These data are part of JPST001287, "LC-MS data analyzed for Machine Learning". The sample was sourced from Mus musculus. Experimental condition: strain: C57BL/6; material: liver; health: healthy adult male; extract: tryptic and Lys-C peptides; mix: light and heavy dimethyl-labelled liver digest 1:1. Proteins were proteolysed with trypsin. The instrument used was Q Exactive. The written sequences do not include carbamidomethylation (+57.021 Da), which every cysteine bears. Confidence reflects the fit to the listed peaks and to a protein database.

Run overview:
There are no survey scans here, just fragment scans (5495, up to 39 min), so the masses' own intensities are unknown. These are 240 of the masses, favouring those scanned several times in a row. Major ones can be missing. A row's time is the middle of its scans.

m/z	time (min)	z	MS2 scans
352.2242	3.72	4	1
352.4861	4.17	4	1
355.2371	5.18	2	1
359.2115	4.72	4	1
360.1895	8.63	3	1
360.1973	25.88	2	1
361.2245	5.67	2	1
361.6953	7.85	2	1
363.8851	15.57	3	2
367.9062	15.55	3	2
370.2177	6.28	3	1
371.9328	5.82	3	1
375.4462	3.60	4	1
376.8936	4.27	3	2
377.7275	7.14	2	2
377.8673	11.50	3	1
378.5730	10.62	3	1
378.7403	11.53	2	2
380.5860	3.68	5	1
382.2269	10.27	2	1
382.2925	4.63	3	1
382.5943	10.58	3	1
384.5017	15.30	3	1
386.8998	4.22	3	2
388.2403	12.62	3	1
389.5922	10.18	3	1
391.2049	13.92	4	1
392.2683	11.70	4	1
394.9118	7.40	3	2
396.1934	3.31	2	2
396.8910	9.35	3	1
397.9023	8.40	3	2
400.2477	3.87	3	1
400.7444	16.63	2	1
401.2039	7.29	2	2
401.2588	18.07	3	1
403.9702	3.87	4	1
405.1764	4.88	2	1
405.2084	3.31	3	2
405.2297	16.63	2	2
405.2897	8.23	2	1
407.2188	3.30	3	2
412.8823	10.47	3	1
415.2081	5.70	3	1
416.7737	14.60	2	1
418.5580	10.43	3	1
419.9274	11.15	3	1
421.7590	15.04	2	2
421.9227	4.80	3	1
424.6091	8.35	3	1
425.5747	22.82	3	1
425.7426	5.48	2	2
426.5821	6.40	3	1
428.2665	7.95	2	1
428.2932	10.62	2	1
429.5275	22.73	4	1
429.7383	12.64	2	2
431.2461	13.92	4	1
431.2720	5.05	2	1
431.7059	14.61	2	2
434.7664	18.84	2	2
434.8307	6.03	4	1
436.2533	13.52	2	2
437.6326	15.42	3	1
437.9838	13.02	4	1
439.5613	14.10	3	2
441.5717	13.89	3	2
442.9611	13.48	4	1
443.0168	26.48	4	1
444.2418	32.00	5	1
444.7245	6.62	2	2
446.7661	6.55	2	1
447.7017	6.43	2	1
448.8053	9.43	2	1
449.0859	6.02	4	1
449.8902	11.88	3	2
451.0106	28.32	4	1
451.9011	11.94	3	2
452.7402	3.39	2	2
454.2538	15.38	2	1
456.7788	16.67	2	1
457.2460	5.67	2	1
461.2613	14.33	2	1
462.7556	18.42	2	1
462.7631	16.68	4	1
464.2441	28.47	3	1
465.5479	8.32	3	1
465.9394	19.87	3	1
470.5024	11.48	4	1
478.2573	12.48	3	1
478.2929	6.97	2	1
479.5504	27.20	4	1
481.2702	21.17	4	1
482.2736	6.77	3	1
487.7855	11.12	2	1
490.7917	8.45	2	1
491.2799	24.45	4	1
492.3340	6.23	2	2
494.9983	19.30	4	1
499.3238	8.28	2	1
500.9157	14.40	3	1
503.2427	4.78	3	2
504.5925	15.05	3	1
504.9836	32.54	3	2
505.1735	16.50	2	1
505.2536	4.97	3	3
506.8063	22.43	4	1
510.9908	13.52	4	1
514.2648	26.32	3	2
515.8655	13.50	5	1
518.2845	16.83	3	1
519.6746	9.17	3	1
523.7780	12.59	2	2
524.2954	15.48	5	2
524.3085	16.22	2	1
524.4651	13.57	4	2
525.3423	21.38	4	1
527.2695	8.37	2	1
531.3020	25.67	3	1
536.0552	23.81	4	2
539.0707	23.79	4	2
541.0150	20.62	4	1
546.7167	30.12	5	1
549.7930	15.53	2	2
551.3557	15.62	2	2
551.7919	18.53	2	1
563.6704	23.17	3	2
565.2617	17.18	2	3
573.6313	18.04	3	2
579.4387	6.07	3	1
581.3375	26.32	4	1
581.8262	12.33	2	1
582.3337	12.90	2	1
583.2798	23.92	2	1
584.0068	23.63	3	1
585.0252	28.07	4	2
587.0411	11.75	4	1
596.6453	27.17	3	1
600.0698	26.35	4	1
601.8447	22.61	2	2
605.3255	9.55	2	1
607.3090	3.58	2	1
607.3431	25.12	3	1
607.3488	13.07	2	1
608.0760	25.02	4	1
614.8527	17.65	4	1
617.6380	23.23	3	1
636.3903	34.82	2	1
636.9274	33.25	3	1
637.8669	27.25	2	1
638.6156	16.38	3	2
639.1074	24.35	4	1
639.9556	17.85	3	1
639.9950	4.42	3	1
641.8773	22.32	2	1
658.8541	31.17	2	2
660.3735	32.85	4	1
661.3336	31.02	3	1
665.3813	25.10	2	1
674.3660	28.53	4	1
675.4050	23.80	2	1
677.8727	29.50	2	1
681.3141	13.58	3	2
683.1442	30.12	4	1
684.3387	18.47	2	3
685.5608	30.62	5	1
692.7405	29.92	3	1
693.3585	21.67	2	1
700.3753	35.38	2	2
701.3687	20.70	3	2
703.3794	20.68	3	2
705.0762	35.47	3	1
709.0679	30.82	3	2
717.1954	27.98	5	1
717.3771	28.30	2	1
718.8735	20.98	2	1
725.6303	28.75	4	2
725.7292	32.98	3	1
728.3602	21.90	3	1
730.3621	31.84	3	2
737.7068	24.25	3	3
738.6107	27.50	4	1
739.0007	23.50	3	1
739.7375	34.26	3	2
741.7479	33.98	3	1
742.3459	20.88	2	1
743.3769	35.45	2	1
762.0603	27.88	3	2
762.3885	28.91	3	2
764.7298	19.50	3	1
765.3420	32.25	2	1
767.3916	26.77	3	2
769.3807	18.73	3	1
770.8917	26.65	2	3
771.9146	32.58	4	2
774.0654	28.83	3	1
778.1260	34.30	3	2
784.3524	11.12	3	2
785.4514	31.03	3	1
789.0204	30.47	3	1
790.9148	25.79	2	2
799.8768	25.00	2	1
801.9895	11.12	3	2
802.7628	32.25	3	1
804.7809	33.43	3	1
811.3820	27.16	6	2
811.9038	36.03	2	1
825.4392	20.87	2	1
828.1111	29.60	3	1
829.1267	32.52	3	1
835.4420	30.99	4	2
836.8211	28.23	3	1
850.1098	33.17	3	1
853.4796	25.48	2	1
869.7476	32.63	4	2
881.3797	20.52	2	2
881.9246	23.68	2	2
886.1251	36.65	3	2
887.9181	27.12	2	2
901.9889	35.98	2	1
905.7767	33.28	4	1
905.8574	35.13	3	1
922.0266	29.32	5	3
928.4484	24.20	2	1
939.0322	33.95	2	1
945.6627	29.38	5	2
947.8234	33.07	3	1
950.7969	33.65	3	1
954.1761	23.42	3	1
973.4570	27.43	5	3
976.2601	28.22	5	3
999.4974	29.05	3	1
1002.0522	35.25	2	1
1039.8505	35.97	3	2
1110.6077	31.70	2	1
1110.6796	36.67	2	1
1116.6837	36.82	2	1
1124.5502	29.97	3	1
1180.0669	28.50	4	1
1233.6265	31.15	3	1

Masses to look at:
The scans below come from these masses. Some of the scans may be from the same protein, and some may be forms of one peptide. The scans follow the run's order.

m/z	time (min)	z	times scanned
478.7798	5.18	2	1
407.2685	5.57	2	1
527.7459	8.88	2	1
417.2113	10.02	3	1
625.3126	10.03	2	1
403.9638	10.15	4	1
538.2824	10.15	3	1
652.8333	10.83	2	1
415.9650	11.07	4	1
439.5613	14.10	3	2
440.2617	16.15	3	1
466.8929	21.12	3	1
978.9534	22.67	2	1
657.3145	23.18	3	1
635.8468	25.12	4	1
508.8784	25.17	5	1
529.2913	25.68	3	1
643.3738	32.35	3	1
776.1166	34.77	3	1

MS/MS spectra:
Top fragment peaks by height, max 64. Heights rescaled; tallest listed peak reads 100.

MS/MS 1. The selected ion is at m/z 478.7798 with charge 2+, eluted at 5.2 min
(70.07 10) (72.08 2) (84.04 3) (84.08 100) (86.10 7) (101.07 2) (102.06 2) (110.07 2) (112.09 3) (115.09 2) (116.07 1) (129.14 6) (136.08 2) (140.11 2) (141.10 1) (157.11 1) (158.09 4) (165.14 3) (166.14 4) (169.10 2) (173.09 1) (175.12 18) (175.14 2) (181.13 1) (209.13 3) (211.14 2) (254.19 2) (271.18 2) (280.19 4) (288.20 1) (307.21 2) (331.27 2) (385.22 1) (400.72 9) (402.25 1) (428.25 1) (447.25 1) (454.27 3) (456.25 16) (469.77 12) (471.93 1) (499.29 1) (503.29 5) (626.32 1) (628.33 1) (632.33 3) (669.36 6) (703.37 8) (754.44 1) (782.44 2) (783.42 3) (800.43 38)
Sequences that fit:
* K[Dimethyl]PAETNLR, 0.50
* [Dimethyl]-KPAETNLR, 0.40
The fragments leave the site open.
Source protein: Glutamine synthetase (Glul, P15105)
Annotated peaks (best match): 70.07 is imm. P | 84.04 is imm. E-H2O | 86.10 is imm. L/I | 102.06 is imm. E | 112.09 is imm. R-NH3 | 129.14 is a1 | 141.10 is PA-CO internal | 157.11 is y1-H2O | 158.09 is y1-NH3 | 169.10 is PA internal | 175.12 is y1 | 254.19 is b2 | 271.18 is y2-NH3 | 288.20 is y2 | 307.21 is b3-H2O | 385.22 is y3-NH3 | 400.72 is y7++ | 402.25 is y3 | 454.27 is b4 | 469.77 is precursor-H2O++ | 503.29 is y4 | 626.32 is PAETNL internal | 632.33 is y5 | 669.36 is b6 | 703.37 is y6 | 754.44 is a7 | 782.44 is b7 | 800.43 is y7

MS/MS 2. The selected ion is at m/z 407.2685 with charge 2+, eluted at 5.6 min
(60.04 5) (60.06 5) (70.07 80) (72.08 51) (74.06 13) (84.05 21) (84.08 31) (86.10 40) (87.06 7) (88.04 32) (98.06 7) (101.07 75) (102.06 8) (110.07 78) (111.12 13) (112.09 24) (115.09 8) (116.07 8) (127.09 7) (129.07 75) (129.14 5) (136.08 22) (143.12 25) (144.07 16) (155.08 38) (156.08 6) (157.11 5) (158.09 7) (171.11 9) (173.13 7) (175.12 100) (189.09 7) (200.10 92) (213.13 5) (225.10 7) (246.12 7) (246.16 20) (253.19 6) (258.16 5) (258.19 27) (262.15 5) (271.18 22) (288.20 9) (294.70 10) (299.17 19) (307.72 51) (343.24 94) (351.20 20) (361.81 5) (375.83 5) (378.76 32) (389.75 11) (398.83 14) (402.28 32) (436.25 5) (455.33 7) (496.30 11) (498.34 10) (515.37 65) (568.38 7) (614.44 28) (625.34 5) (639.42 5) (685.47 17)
Sequences that fit:
* GAAVIK[Dimethyl]AR, 0.90
Source protein: Malate dehydrogenase, cytoplasmic (Mdh1, P14152)
Annotated peaks: 72.08 is imm. V | 86.10 is imm. L/I | 101.07 is a2 | 112.09 is imm. R-NH3 | 129.07 is b2 | 143.12 is AV-CO internal | 157.11 is y1-H2O | 158.09 is y1-NH3 | 171.11 is AV internal | 175.12 is y1 | 200.10 is b3 | 246.16 is y2 | 258.19 is y4++ | 271.18 is a4 | 299.17 is b4 | 307.72 is y5++ | 343.24 is y6++ | 378.76 is y7++ | 402.28 is y3 | 498.34 is y4-NH3 | 515.37 is y4 | 568.38 is b6 | 614.44 is y5 | 639.42 is b7 | 685.47 is y6

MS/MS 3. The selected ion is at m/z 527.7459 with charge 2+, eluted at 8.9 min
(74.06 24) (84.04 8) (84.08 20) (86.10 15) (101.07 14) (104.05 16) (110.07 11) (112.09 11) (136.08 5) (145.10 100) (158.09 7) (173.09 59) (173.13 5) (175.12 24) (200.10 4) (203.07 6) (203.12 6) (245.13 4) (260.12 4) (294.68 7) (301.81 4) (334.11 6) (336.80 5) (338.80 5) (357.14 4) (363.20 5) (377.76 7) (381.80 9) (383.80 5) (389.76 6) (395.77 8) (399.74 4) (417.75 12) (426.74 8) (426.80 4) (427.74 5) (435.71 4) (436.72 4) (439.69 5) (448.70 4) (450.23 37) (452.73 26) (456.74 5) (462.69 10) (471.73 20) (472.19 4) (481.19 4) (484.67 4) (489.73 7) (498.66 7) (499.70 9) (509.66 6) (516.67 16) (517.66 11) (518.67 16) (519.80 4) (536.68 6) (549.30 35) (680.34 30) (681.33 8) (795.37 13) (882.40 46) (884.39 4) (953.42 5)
Sequences that fit:
* TASDMVSTSR, 0.99
Source protein: 26S proteasome non-ATPase regulatory subunit 12 (Psmd12, Q9D8W5)
Annotated peaks: 74.06 is a1 | 104.05 is imm. M | 112.09 is imm. R-NH3 | 145.10 is a2 | 158.09 is y1-NH3 | 173.09 is b2 | 175.12 is y1 | 203.07 is SD internal | 245.13 is y2-NH3 | 260.12 is b3 | 334.11 is SDM internal | 357.14 is b4-H2O | 363.20 is y3 | 450.23 is y4 | 549.30 is y5 | 680.34 is y6 | 795.37 is y7 | 882.40 is y8

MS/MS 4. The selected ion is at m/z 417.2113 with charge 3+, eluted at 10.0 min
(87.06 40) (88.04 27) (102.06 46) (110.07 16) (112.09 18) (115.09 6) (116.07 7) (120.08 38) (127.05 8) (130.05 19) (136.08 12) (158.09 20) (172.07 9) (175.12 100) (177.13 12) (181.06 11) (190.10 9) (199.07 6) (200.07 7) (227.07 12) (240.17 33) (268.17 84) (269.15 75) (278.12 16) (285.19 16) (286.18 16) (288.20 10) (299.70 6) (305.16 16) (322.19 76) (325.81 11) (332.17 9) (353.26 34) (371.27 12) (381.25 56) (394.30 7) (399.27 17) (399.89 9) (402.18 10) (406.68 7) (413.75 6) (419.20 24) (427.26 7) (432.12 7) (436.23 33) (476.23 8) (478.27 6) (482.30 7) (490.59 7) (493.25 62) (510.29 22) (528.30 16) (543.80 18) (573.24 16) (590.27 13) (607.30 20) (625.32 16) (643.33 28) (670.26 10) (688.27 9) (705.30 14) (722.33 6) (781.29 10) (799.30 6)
Sequences that fit:
* EK[Dimethyl]IEDNGNFR, 0.90
Source protein: Major urinary protein 11 (Mup11, P04938) (or a close relative)
Annotated peaks: 87.06 is imm. N | 88.04 is imm. D | 102.06 is a1 | 112.09 is imm. R-NH3 | 120.08 is imm. F | 158.09 is y1-NH3 | 172.07 is NG internal | 175.12 is y1 | 268.17 is b2-H2O | 269.15 is b2-NH3 | 286.18 is b2 | 305.16 is y2-NH3 | 322.19 is y2 | 371.27 is a3 | 381.25 is b3-H2O | 399.27 is b3 | 419.20 is y3-NH3 | 436.23 is y3 | 476.23 is y4-NH3 | 493.25 is y4 | 510.29 is b4-H2O | 528.30 is b4 | 590.27 is y5-NH3 | 607.30 is y5 | 625.32 is b5-H2O | 643.33 is b5 | 705.30 is y6-NH3 | 722.33 is y6

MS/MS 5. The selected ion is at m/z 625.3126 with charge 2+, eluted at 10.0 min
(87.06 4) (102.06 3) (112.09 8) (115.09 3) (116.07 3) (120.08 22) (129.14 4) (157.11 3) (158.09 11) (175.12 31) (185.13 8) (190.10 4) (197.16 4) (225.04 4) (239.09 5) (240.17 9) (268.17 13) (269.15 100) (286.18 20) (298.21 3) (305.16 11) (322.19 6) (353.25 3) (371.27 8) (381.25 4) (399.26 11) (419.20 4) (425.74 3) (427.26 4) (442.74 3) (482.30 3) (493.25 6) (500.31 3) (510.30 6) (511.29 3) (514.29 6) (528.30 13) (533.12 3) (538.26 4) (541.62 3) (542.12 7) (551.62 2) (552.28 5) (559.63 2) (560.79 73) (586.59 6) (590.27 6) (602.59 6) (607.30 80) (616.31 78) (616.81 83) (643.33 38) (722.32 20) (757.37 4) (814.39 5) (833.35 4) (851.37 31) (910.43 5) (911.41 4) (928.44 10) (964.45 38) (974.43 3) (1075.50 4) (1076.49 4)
The same neutral mass as scan 4, at another charge and at about the same time. The peaks in common include scan 4's b3, b4, b5, y1, y2, y4, y5 and y6.
Sequences that fit:
* EK[Dimethyl]IEDNGNFR, 0.90
Source protein: Major urinary protein 11 (Mup11, P04938) (or a close relative)
Annotated peaks: 87.06 is imm. N | 102.06 is a1 | 112.09 is imm. R-NH3 | 120.08 is imm. F | 157.11 is y1-H2O | 158.09 is y1-NH3 | 175.12 is y1 | 268.17 is b2-H2O | 269.15 is b2-NH3 | 286.18 is b2 | 305.16 is y2-NH3 | 322.19 is y2 | 371.27 is a3 | 381.25 is b3-H2O | 399.26 is b3 | 419.20 is y3-NH3 | 493.25 is y4 | 500.31 is a4 | 510.30 is b4-H2O | 514.29 is K[Dimethyl]IED internal | 528.30 is b4 | 538.26 is b9++ | 552.28 is y9-NH3++ | 560.79 is y9++ | 590.27 is y5-NH3 | 607.30 is y5 | 616.31 is precursor-H2O++ | 616.81 is precursor-NH3++ | 643.33 is b5 | 722.32 is y6 | 757.37 is b6 | 814.39 is b7 | 851.37 is y7 | 910.43 is b8-H2O | 911.41 is b8-NH3 | 928.44 is b8 | 964.45 is y8 | 1075.50 is b9

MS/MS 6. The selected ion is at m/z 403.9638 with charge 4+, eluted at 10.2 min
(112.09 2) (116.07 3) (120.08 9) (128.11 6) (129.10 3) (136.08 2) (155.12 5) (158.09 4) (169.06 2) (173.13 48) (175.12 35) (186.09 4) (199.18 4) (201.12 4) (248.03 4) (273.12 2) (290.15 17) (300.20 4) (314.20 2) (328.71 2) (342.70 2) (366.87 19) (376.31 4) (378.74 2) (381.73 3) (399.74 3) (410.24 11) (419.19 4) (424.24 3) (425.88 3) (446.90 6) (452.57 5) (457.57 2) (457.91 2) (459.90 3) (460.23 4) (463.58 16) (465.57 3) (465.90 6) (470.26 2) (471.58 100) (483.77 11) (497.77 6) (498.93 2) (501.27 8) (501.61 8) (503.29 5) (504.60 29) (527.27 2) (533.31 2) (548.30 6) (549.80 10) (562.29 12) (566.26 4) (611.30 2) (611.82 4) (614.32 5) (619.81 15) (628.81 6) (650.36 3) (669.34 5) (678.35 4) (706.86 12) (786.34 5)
Sequences that fit:
* TVGQEK[Dimethyl]K[Dimethyl]GYFEDR, 0.90
Source protein: Glutamine synthetase (Glul, P15105)
Annotated peaks: 112.09 is imm. R-NH3 | 120.08 is imm. F | 136.08 is imm. Y | 158.09 is y1-NH3 | 173.13 is a2 | 175.12 is y1 | 186.09 is GQ internal | 201.12 is b2 | 273.12 is y2-NH3 | 290.15 is y2 | 366.87 is y8+++ | 419.19 is y3 | 452.57 is y10+++ | 471.58 is y11+++ | 504.60 is y12+++ | 549.80 is y8++ | 566.26 is y4 | 614.32 is y9++ | 669.34 is y10-H2O++ | 678.35 is y10++ | 706.86 is y11++ | 786.34 is y6

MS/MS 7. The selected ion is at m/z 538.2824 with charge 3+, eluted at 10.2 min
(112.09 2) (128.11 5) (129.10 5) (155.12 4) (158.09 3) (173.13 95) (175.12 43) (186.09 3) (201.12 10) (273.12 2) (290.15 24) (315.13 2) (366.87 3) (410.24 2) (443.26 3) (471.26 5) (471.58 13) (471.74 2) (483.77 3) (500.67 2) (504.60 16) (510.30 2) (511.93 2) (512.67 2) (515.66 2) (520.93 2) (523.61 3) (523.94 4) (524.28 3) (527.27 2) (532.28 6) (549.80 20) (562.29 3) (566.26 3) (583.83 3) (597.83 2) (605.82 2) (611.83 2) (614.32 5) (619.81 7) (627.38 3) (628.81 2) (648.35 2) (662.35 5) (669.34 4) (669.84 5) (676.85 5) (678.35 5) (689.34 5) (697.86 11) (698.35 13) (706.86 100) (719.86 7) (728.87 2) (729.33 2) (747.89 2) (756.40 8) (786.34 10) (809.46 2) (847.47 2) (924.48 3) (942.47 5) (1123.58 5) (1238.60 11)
Same neutral mass as scan 6, in a different charge state and at about the same time. Shared peaks include scan 6's y4, y6, y8++, y9++, y10++, y11++, y11+++ and y12+++.
Sequences that fit:
* TVGQEK[Dimethyl]K[Dimethyl]GYFEDR, 0.90
Source protein: Glutamine synthetase (Glul, P15105)
Annotated peaks: 112.09 is imm. R-NH3 | 158.09 is y1-NH3 | 173.13 is a2 | 175.12 is y1 | 186.09 is GQ internal | 201.12 is b2 | 273.12 is y2-NH3 | 290.15 is y2 | 315.13 is GQE internal | 471.26 is GQEK[Dimethyl] internal | 471.58 is y11+++ | 471.74 is y7++ | 504.60 is y12+++ | 524.28 is K[Dimethyl]GYF internal | 532.28 is precursor-H2O+++ | 549.80 is y8++ | 566.26 is y4 | 597.83 is b10++ | 614.32 is y9++ | 662.35 is b11++ | 669.34 is y10-H2O++ | 669.84 is y10-NH3++ | 678.35 is y10++ | 697.86 is y11-H2O++ | 698.35 is y11-NH3++ | 706.86 is y11++ | 719.86 is b12++ | 747.89 is y12-NH3++ | 756.40 is y12++ | 786.34 is y6 | 942.47 is y7

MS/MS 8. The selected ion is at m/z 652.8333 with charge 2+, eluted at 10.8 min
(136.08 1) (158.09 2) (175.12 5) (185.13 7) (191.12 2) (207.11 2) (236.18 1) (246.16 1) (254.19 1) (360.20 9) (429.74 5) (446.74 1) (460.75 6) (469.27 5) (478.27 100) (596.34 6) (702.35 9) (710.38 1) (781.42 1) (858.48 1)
Sequences that fit:
* AYDPK[Dimethyl]GGLDNAR, 0.90
Source protein: Glutamine synthetase (Glul, P15105)
Annotated peaks: 136.08 is imm. Y | 158.09 is y1-NH3 | 175.12 is y1 | 207.11 is a2 | 246.16 is y2 | 254.19 is PK[Dimethyl] internal | 360.20 is y3 | 429.74 is y8++ | 469.27 is y9-H2O++ | 478.27 is y9++ | 596.34 is PK[Dimethyl]GGLD internal | 702.35 is y7 | 858.48 is y8

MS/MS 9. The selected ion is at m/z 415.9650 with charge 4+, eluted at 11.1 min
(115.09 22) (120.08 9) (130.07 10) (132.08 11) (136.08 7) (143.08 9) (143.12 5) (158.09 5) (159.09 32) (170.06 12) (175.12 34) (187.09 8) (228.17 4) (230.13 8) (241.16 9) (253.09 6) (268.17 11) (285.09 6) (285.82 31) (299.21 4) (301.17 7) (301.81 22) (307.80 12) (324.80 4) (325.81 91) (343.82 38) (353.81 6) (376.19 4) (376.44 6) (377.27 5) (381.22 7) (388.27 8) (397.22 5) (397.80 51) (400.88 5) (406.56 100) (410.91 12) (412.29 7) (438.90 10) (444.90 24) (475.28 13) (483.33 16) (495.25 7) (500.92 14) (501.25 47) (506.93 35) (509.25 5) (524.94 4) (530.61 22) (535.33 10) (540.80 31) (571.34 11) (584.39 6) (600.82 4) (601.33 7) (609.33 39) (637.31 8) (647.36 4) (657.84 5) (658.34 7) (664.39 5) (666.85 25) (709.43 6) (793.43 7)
Sequences that fit:
* AAWDHMK[Dimethyl]K[Dimethyl]QNYGR, 0.90
Source protein: Peroxisomal multifunctional enzyme type 2 (Hsd17b4, P51660)
Annotated peaks: 115.09 is a2 | 136.08 is imm. Y | 143.08 is b2 | 158.09 is y1-NH3 | 159.09 is imm. W | 175.12 is y1 | 253.09 is DH internal | 301.17 is a3 | 397.22 is y6++ | 406.56 is y9+++ | 444.90 is y10+++ | 475.28 is y7++ | 506.93 is y11+++ | 509.25 is y4 | 530.61 is y12+++ | 540.80 is y8++ | 600.82 is y9-NH3++ | 609.33 is y9++ | 637.31 is y5 | 657.84 is y10-H2O++ | 658.34 is y10-H2O++ isotope | 666.85 is y10++ | 793.43 is y6

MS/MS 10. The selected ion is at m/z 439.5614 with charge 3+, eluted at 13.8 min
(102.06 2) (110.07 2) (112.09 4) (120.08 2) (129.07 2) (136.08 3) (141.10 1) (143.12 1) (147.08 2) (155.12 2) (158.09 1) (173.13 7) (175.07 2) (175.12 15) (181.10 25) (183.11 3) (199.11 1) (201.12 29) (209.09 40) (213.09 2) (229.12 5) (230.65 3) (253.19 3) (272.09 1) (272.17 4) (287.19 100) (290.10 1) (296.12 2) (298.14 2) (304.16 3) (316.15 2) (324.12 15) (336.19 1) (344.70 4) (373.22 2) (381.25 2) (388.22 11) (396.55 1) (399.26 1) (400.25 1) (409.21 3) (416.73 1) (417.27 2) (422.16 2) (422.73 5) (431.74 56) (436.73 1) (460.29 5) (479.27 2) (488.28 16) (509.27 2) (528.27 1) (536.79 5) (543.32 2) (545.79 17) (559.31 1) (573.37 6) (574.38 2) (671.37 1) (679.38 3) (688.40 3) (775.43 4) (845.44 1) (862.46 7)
Sequences that fit:
* EPDLSSDIK[Dimethyl]ER, 0.90
Source protein: Major urinary protein 11 (Mup11, P04938) (or a close relative)
Annotated peaks: 102.06 is a1 | 112.09 is imm. R-NH3 | 147.08 is SS-CO internal | 158.09 is y1-NH3 | 173.13 is LS-CO internal | 175.07 is SS internal | 175.12 is y1 | 183.11 is LS-H2O internal | 199.11 is a2 | 201.12 is LS internal | 209.09 is b2-H2O | 213.09 is PD internal | 229.12 is DL internal | 230.65 is y3++ | 272.09 is SSD-H2O internal | 287.19 is y4++ | 290.10 is SSD internal | 298.14 is DLS-H2O internal | 304.16 is y2 | 316.15 is DLS internal | 324.12 is b3-H2O | 336.19 is y5-NH3++ | 344.70 is y5++ | 381.25 is IK[Dimethyl]E-H2O internal | 388.22 is y6++ | 396.55 is y10+++ | 399.26 is IK[Dimethyl]E internal | 422.73 is y7-H2O++ | 431.74 is y7++ | 460.29 is y3 | 479.27 is y8-H2O++ | 488.28 is y8++ | 536.79 is y9-H2O++ | 545.79 is y9++ | 573.37 is y4 | 671.37 is y5-NH3 | 688.40 is y5 | 775.43 is y6 | 845.44 is y7-NH3 | 862.46 is y7

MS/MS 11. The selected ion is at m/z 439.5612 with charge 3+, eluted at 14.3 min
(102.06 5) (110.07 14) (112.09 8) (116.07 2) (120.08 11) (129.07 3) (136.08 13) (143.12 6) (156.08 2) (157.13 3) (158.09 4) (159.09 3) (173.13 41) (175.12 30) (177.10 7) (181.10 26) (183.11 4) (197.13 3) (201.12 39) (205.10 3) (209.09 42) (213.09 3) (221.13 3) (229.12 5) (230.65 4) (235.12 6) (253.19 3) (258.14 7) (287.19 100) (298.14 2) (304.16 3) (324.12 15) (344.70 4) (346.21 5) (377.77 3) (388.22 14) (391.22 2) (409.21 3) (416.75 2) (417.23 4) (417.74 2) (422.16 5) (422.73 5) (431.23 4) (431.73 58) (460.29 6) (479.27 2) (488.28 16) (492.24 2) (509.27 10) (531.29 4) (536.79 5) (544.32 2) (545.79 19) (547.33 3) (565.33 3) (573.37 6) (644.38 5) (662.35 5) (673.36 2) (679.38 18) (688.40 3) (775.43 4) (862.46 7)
Same precursor as scan 10. Recurring here: scan 10's y5, y5++, y6, y6++, y7, y7++, y8++ and y9++.
Sequences that fit:
* EPDLSSDIK[Dimethyl]ER, 0.90
Source protein: Major urinary protein 11 (Mup11, P04938) (or a close relative)
Annotated peaks: 102.06 is a1 | 112.09 is imm. R-NH3 | 158.09 is y1-NH3 | 173.13 is LS-CO internal | 175.12 is y1 | 183.11 is LS-H2O internal | 201.12 is LS internal | 209.09 is b2-H2O | 213.09 is PD internal | 229.12 is DL internal | 230.65 is y3++ | 287.19 is y4++ | 304.16 is y2 | 324.12 is b3-H2O | 344.70 is y5++ | 388.22 is y6++ | 422.73 is y7-H2O++ | 431.73 is y7++ | 460.29 is y3 | 479.27 is y8-H2O++ | 488.28 is y8++ | 536.79 is y9-H2O++ | 545.79 is y9++ | 573.37 is y4 | 688.40 is y5 | 775.43 is y6 | 862.46 is y7

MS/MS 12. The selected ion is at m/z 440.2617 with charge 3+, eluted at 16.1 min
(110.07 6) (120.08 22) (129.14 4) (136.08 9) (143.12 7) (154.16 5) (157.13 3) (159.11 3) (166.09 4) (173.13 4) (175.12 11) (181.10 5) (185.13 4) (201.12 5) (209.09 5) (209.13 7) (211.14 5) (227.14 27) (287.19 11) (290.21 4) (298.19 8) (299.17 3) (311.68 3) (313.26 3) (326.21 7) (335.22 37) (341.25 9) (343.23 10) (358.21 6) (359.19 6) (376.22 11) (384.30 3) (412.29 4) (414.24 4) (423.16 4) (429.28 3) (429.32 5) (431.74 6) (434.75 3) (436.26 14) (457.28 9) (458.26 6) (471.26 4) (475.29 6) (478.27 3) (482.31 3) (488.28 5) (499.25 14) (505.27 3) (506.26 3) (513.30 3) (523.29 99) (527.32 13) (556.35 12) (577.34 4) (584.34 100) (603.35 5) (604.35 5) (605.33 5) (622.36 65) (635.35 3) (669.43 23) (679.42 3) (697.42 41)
Sequences that fit:
* LAK[Dimethyl]ADGIVSK[Dimethyl]NF, 0.90
Source protein: Small ribosomal subunit protein eS21 (Rps21, Q9CQR2)
Annotated peaks: 120.08 is imm. F | 157.13 is a2 | 166.09 is y1 | 185.13 is b2 | 311.68 is y5++ | 313.26 is a3 | 341.25 is b3 | 343.23 is VSK[Dimethyl] internal | 358.21 is SK[Dimethyl]N internal | 384.30 is a4 | 412.29 is b4 | 414.24 is AK[Dimethyl]AD internal | 436.26 is y3 | 457.28 is VSK[Dimethyl]N internal | 505.27 is y4-H2O | 506.26 is y4-NH3 | 523.29 is y4 | 527.32 is b5 | 556.35 is a6 | 584.34 is b6 | 603.35 is y11++ | 604.35 is y5-H2O | 605.33 is y5-NH3 | 622.36 is y5 | 669.43 is a7 | 679.42 is b7-H2O | 697.42 is b7

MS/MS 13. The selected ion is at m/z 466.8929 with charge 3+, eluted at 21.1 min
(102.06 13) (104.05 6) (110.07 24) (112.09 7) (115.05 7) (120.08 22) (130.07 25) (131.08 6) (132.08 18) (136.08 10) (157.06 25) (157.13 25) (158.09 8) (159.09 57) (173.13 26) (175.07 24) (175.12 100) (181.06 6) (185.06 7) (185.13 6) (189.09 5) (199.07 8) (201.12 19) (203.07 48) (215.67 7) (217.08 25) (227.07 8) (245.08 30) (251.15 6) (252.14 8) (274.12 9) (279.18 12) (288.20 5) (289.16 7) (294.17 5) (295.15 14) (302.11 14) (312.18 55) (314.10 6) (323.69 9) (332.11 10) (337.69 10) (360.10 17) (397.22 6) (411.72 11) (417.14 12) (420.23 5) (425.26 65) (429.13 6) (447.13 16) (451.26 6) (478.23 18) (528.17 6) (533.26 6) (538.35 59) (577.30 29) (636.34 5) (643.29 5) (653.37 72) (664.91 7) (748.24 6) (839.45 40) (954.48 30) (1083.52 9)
Sequences that fit:
* ISDEDWDIIHR, 0.99
Source protein: Peroxisomal multifunctional enzyme type 2 (Hsd17b4, P51660)
Annotated peaks: 102.06 is imm. E | 110.07 is imm. H | 112.09 is imm. R-NH3 | 158.09 is y1-NH3 | 159.09 is imm. W | 173.13 is a2 | 175.07 is SD-CO internal | 175.12 is y1 | 185.06 is SD-H2O internal | 201.12 is b2 | 203.07 is SD internal | 217.08 is DE-CO internal | 227.07 is DE-H2O internal | 245.08 is DE internal | 251.15 is IH internal | 274.12 is DW-CO internal | 294.17 is y2-H2O | 295.15 is y2-NH3 | 302.11 is DW internal | 312.18 is y2 | 314.10 is SDE-H2O internal | 332.11 is SDE internal | 360.10 is DED internal | 411.72 is y6-NH3++ | 417.14 is DWD internal | 420.23 is y6++ | 425.26 is y3 | 447.13 is SDED internal | 533.26 is y8-H2O++ | 538.35 is y4 | 636.34 is y5-NH3 | 643.29 is y10++ | 653.37 is y5 | 839.45 is y6 | 954.48 is y7 | 1083.52 is y8

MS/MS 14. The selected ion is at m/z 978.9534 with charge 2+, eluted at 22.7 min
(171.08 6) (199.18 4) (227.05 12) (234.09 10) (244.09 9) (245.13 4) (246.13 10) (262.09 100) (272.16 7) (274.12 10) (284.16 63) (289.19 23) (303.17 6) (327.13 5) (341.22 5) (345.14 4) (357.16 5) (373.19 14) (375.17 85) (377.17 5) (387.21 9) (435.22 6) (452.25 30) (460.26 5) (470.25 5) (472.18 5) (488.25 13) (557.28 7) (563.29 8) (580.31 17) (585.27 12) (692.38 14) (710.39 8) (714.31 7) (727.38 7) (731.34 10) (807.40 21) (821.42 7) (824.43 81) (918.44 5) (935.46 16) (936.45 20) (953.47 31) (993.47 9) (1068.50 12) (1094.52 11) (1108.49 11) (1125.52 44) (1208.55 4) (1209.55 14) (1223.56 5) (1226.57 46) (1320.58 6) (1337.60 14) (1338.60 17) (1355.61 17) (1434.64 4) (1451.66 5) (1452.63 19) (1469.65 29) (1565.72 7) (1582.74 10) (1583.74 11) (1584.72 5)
Sequences that fit:
* TCLLNETGDEPFQYK[Dimethyl]N, 0.90
Source protein: Glutamine synthetase (Glul, P15105)
Annotated peaks: 234.09 is a2 | 244.09 is NE internal | 245.13 is PF internal | 246.13 is CL-CO internal | 262.09 is b2 | 272.16 is y2-NH3 | 274.12 is CL internal | 289.19 is y2 | 327.13 is NET-H2O internal | 341.22 is LLN internal | 345.14 is NET internal | 357.16 is b3-H2O | 373.19 is PFQ internal | 375.17 is b3 | 387.21 is CLL internal | 435.22 is y3-NH3 | 452.25 is y3 | 460.26 is a4 | 488.25 is b4 | 563.29 is y4-NH3 | 580.31 is y4 | 585.27 is b5-NH3 | 692.38 is PFQYK[Dimethyl] internal | 714.31 is b6-NH3 | 727.38 is y5 | 731.34 is b6 | 807.40 is y6-NH3 | 824.43 is y6 | 935.46 is y7-H2O | 936.45 is y7-NH3 | 953.47 is y7 | 1068.50 is y8 | 1108.49 is y9-NH3 | 1125.52 is y9 | 1208.55 is y10-H2O | 1209.55 is y10-NH3 | 1226.57 is y10 | 1337.60 is y11-H2O | 1338.60 is y11-H2O isotope | 1355.61 is y11 | 1452.63 is y12-NH3 | 1469.65 is y12 | 1565.72 is y13-NH3 | 1582.74 is y13 | 1583.74 is y13 isotope

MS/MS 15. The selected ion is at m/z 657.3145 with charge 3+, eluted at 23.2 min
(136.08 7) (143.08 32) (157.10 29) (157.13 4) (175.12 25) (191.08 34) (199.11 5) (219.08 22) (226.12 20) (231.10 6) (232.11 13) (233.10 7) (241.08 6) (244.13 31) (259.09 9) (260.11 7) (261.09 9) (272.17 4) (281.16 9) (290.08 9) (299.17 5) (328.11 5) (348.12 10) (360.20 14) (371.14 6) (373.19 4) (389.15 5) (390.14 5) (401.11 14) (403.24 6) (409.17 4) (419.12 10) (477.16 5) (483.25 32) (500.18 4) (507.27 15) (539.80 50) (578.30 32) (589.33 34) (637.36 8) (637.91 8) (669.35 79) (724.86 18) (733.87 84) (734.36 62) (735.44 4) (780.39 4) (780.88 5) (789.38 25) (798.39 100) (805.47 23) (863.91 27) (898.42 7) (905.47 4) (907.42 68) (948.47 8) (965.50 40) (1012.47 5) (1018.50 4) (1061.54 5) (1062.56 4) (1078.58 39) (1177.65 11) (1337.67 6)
Sequences that fit:
* GVSMEECVLCAK[Dimethyl]AFGQR, 0.90
Source protein: Formimidoyltransferase-cyclodeaminase (Ftcd, Q91XD4)
Annotated peaks: 157.10 is b2 | 175.12 is y1 | 191.08 is SM-CO internal | 219.08 is SM internal | 226.12 is b3-H2O | 231.10 is EE-CO internal | 232.11 is CV-CO internal | 233.10 is ME-CO internal | 241.08 is EE-H2O internal | 244.13 is b3 | 259.09 is EE internal | 260.11 is CV internal | 261.09 is ME internal | 290.08 is EC internal | 348.12 is SME internal | 360.20 is y3 | 371.14 is ECV-H2O internal | 373.19 is CVL internal | 389.15 is ECV internal | 390.14 is MEE internal | 401.11 is EEC-H2O internal | 403.24 is y7++ | 419.12 is EEC internal | 477.16 is SMEE internal | 483.25 is y8++ | 507.27 is y4 | 539.80 is y9++ | 578.30 is y5 | 589.33 is y10++ | 669.35 is y11++ | 724.86 is y12-H2O++ | 733.87 is y12++ | 789.38 is y13-H2O++ | 798.39 is y13++ | 805.47 is y7 | 863.91 is y14++ | 907.42 is y15++ | 948.47 is y8-NH3 | 965.50 is y8 | 1078.58 is y9 | 1177.65 is y10

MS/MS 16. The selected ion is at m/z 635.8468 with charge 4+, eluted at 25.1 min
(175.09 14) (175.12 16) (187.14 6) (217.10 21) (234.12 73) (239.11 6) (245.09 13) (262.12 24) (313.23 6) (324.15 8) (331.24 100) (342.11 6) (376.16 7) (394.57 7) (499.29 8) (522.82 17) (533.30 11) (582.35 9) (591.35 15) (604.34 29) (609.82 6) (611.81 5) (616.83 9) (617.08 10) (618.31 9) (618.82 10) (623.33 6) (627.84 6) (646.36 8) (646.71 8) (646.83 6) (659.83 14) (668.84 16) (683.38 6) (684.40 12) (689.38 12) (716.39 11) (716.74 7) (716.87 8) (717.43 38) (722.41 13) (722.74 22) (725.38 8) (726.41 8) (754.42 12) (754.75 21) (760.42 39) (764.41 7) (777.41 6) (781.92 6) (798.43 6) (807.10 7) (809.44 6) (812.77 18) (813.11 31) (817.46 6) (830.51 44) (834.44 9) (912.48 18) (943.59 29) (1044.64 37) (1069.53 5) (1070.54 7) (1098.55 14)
Sequences that fit:
* NFNVEK[Dimethyl]INGEWHTIILASDK[Dimethyl]R, 0.85
Source protein: Major urinary protein 11 (Mup11, P04938) (or a close relative)
Annotated peaks: 175.12 is y1 | 234.12 is a2 | 239.11 is HT internal | 245.09 is b2-NH3 | 262.12 is b2 | 313.23 is y2-H2O | 324.15 is WH internal | 331.24 is y2 | 376.16 is b3 | 394.57 is y10+++ | 499.29 is NVEK[Dimethyl] internal | 522.82 is y9++ | 533.30 is y4 | 582.35 is y10-H2O++ | 591.35 is y10++ | 604.34 is y5 | 684.40 is y11++ | 689.38 is y17+++ | 717.43 is y6 | 722.41 is y18+++ | 722.74 is y18+++ isotope | 760.42 is y19+++ | 809.44 is y20+++ | 830.51 is y7 | 834.44 is y14++ | 912.48 is b15++ | 943.59 is y8 | 1044.64 is y9

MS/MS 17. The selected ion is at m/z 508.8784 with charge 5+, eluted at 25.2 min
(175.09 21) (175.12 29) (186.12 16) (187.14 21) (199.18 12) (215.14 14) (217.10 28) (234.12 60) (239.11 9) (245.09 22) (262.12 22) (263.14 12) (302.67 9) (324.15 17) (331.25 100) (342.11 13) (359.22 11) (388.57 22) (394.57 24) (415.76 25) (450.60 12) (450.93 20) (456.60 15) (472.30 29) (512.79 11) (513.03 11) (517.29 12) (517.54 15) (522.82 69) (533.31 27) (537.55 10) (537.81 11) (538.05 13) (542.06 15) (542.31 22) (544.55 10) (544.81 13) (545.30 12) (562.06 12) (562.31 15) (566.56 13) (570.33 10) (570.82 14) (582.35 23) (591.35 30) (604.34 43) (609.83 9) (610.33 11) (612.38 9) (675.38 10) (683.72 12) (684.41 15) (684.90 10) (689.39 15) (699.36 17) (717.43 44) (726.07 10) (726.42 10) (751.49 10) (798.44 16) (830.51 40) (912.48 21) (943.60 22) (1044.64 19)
Same neutral mass as scan 16, in a different charge state and at about the same time. The peaks in common include that scan's y6, y7, y8, y9, y9++, y10++, y10+++ and y17+++.
Sequences that fit:
* NFNVEK[Dimethyl]INGEWHTIILASDK[Dimethyl]R, 0.75
Source protein: Major urinary protein 11 (Mup11, P04938) (or a close relative), if the peptide is right
Annotated peaks: 175.12 is y1 | 187.14 is TI-CO internal | 215.14 is TI internal | 234.12 is a2 | 239.11 is HT internal | 245.09 is b2-NH3 | 262.12 is b2 | 302.67 is y5++ | 324.15 is WH internal | 331.25 is y2 | 359.22 is y6++ | 394.57 is y10+++ | 415.76 is y7++ | 456.60 is y11+++ | 472.30 is y8++ | 522.82 is y9++ | 533.31 is y4 | 582.35 is y10-H2O++ | 591.35 is y10++ | 604.34 is y5 | 689.39 is y17+++ | 717.43 is y6 | 830.51 is y7 | 912.48 is b15++ | 943.60 is y8 | 1044.64 is y9

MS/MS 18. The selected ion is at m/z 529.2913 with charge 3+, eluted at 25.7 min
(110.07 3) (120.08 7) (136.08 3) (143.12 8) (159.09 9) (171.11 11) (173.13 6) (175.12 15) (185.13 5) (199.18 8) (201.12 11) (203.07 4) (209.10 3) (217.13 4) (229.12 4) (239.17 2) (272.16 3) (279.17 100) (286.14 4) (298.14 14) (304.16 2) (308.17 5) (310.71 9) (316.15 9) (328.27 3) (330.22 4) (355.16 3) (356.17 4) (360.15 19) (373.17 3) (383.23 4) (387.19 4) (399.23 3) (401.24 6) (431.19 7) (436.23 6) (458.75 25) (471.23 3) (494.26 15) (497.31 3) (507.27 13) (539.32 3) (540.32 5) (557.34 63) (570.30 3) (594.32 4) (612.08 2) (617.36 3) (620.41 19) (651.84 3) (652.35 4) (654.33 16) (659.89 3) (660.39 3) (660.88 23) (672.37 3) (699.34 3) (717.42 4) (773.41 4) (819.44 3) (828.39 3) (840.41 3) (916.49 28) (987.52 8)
Sequences that fit:
* LGLDSLAPFDPK[Dimethyl]ER, 0.90
Source protein: Formimidoyltransferase-cyclodeaminase (Ftcd, Q91XD4)
Annotated peaks: 120.08 is imm. F | 143.12 is a2 | 171.11 is b2 | 173.13 is SL-CO internal | 175.12 is y1 | 185.13 is LA internal | 201.12 is SL internal | 203.07 is DS internal | 229.12 is LD internal | 272.16 is SLA internal | 279.17 is y4++ | 286.14 is GLD internal | 298.14 is LDS-H2O internal | 304.16 is y2 | 316.15 is LDS internal | 360.15 is PFD internal | 373.17 is GLDS internal | 383.23 is PK[Dimethyl]E internal | 387.19 is DSLA internal | 399.23 is b4 | 431.19 is APFD internal | 458.75 is y7++ | 494.26 is y8++ | 540.32 is y4-NH3 | 557.34 is y4 | 594.32 is y10++ | 651.84 is y11++ | 672.37 is y5 | 819.44 is y6 | 916.49 is y7 | 987.52 is y8

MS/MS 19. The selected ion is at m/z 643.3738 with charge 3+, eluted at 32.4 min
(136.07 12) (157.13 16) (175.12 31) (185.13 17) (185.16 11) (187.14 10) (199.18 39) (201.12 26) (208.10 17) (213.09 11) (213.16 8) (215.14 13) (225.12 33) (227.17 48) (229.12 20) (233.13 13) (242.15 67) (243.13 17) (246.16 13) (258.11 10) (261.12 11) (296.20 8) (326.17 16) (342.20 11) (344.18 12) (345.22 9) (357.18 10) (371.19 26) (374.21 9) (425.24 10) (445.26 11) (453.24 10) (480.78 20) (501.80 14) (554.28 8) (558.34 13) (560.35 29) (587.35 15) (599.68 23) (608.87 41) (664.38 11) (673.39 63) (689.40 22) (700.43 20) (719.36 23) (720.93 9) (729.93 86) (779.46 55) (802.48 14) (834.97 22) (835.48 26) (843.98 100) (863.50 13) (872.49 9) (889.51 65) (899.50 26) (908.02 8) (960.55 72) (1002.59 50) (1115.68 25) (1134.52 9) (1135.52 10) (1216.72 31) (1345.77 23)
Sequences that fit:
* LQEVIETLLSLEK[Dimethyl]QTR, 0.85
Source protein: 26S proteasome non-ATPase regulatory subunit 12 (Psmd12, Q9D8W5)
Annotated peaks: 175.12 is y1 | 185.16 is VI-CO internal | 187.14 is TL-CO internal | 199.18 is LL-CO internal | 201.12 is LS internal | 213.16 is VI internal | 215.14 is TL internal | 225.12 is b2-NH3 | 227.17 is LL internal | 229.12 is EV internal | 242.15 is b2 | 243.13 is IE internal | 258.11 is QE internal | 326.17 is IET-H2O internal | 342.20 is EVI internal | 344.18 is IET internal | 357.18 is QEV internal | 371.19 is b3 | 445.26 is y7++ | 453.24 is b4-NH3 | 501.80 is y8++ | 558.34 is y9++ | 560.35 is y4 | 608.87 is y10++ | 664.38 is y11-H2O++ | 673.39 is y11++ | 689.40 is y5 | 720.93 is y12-H2O++ | 729.93 is y12++ | 779.46 is y13++ | 802.48 is y6 | 834.97 is y14-H2O++ | 835.48 is y14-H2O++ isotope | 843.98 is y14++ | 872.49 is y7-NH3 | 889.51 is y7 | 899.50 is y15-NH3++ | 908.02 is y15++ | 1002.59 is y8 | 1115.68 is y9 | 1216.72 is y10 | 1345.77 is y11

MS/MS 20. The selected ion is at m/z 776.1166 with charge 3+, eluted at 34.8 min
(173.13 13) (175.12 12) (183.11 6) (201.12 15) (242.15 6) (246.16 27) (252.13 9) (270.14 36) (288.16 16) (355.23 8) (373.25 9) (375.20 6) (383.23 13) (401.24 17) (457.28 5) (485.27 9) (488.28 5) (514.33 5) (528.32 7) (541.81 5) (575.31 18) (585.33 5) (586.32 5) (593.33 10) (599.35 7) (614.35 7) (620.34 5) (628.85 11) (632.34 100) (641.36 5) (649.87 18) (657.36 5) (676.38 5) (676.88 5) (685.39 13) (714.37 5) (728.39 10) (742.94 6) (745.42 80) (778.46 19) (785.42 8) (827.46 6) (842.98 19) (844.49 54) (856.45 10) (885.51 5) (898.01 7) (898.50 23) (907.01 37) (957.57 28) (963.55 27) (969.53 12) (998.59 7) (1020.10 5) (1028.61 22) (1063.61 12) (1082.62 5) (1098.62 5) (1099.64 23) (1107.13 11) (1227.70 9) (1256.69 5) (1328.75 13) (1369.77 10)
Sequences that fit:
* ISSLLQEAK[Dimethyl]TQAALVLGSLEAR, 0.90
Source protein: Formimidoyltransferase-cyclodeaminase (Ftcd, Q91XD4)
Annotated peaks: 173.13 is a2 | 175.12 is y1 | 183.11 is b2-H2O | 201.12 is b2 | 242.15 is LQ internal | 246.16 is y2 | 270.14 is b3-H2O | 288.16 is b3 | 355.23 is LLQ internal | 373.25 is a4 | 375.20 is y3 | 383.23 is b4-H2O | 401.24 is b4 | 457.28 is AK[Dimethyl]TQ internal | 485.27 is QEAK[Dimethyl] internal | 488.28 is y4 | 514.33 is b5 | 575.31 is y5 | 614.35 is b11++ | 632.34 is y6 | 649.87 is b12++ | 676.38 is b13-H2O++ | 676.88 is b13-NH3++ | 685.39 is b13++ | 728.39 is y7-NH3 | 742.94 is y14++ | 745.42 is y7 | 778.46 is y15++ | 827.46 is y8-NH3 | 842.98 is y16++ | 844.49 is y8 | 898.01 is y17-H2O++ | 898.50 is y17-NH3++ | 907.01 is y17++ | 957.57 is y9 | 963.55 is y18++ | 998.59 is b9 | 1020.10 is y19++ | 1028.61 is y10 | 1063.61 is y20++ | 1082.62 is b10-NH3 | 1098.62 is y21-NH3++ | 1099.64 is b10 | 1107.13 is y21++ | 1227.70 is b11 | 1328.75 is y13 | 1369.77 is b13

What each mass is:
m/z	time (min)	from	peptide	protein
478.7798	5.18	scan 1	K[Dimethyl]PAETNLR (site uncertain)	Glul
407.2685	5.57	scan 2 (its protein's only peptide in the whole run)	GAAVIK[Dimethyl]AR	Mdh1 (rests on one peptide)
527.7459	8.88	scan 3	TASDMVSTSR	Psmd12
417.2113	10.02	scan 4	EK[Dimethyl]IEDNGNFR	Mup11 (or a close relative)
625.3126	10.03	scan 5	EK[Dimethyl]IEDNGNFR	Mup11 (or a close relative)
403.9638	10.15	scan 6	TVGQEK[Dimethyl]K[Dimethyl]GYFEDR	Glul
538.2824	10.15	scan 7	TVGQEK[Dimethyl]K[Dimethyl]GYFEDR	Glul
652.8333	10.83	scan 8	AYDPK[Dimethyl]GGLDNAR	Glul
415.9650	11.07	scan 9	AAWDHMK[Dimethyl]K[Dimethyl]QNYGR	Hsd17b4
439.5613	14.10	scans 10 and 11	EPDLSSDIK[Dimethyl]ER	Mup11 (or a close relative)
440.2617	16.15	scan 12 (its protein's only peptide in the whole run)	LAK[Dimethyl]ADGIVSK[Dimethyl]NF	Rps21 (rests on one peptide)
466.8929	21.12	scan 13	ISDEDWDIIHR	Hsd17b4
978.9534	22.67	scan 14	TCLLNETGDEPFQYK[Dimethyl]N	Glul
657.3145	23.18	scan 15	GVSMEECVLCAK[Dimethyl]AFGQR	Ftcd
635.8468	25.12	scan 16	NFNVEK[Dimethyl]INGEWHTIILASDK[Dimethyl]R	Mup11 (or a close relative)
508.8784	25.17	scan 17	NFNVEK[Dimethyl]INGEWHTIILASDK[Dimethyl]R (uncertain)	Mup11 (or a close relative), if the peptide is right
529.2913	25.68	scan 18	LGLDSLAPFDPK[Dimethyl]ER	Ftcd
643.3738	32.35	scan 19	LQEVIETLLSLEK[Dimethyl]QTR	Psmd12
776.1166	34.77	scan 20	ISSLLQEAK[Dimethyl]TQAALVLGSLEAR	Ftcd

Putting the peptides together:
- Scans 1, 6, 7, 8 and 14: 4 peptides of Glutamine synthetase (Glul, P15105). These scans cover residues 107-114, 287-298, 328-340 and 358-373 of its 373 residues.
- Scans 3 and 19: 2 peptides of 26S proteasome non-ATPase regulatory subunit 12 (Psmd12, Q9D8W5). These scans cover residues 40-65 of its 456 residues.
- Scans 4, 5, 10, 11 and 16: 3 peptides of Major urinary protein 11 (Mup11, P04938). These scans cover residues 28-58 and 142-152 of its 181 residues. Each could also come from a close relative. Scan 17 may belong here too.
- Scans 9 and 13: 2 peptides of Peroxisomal multifunctional enzyme type 2 (Hsd17b4, P51660). These scans cover residues 111-121 and 133-145 of its 735 residues.
- Scans 15, 18 and 20: 3 peptides of Formimidoyltransferase-cyclodeaminase (Ftcd, Q91XD4). These scans cover residues 98-114, 307-320 and 518-539 of its 541 residues.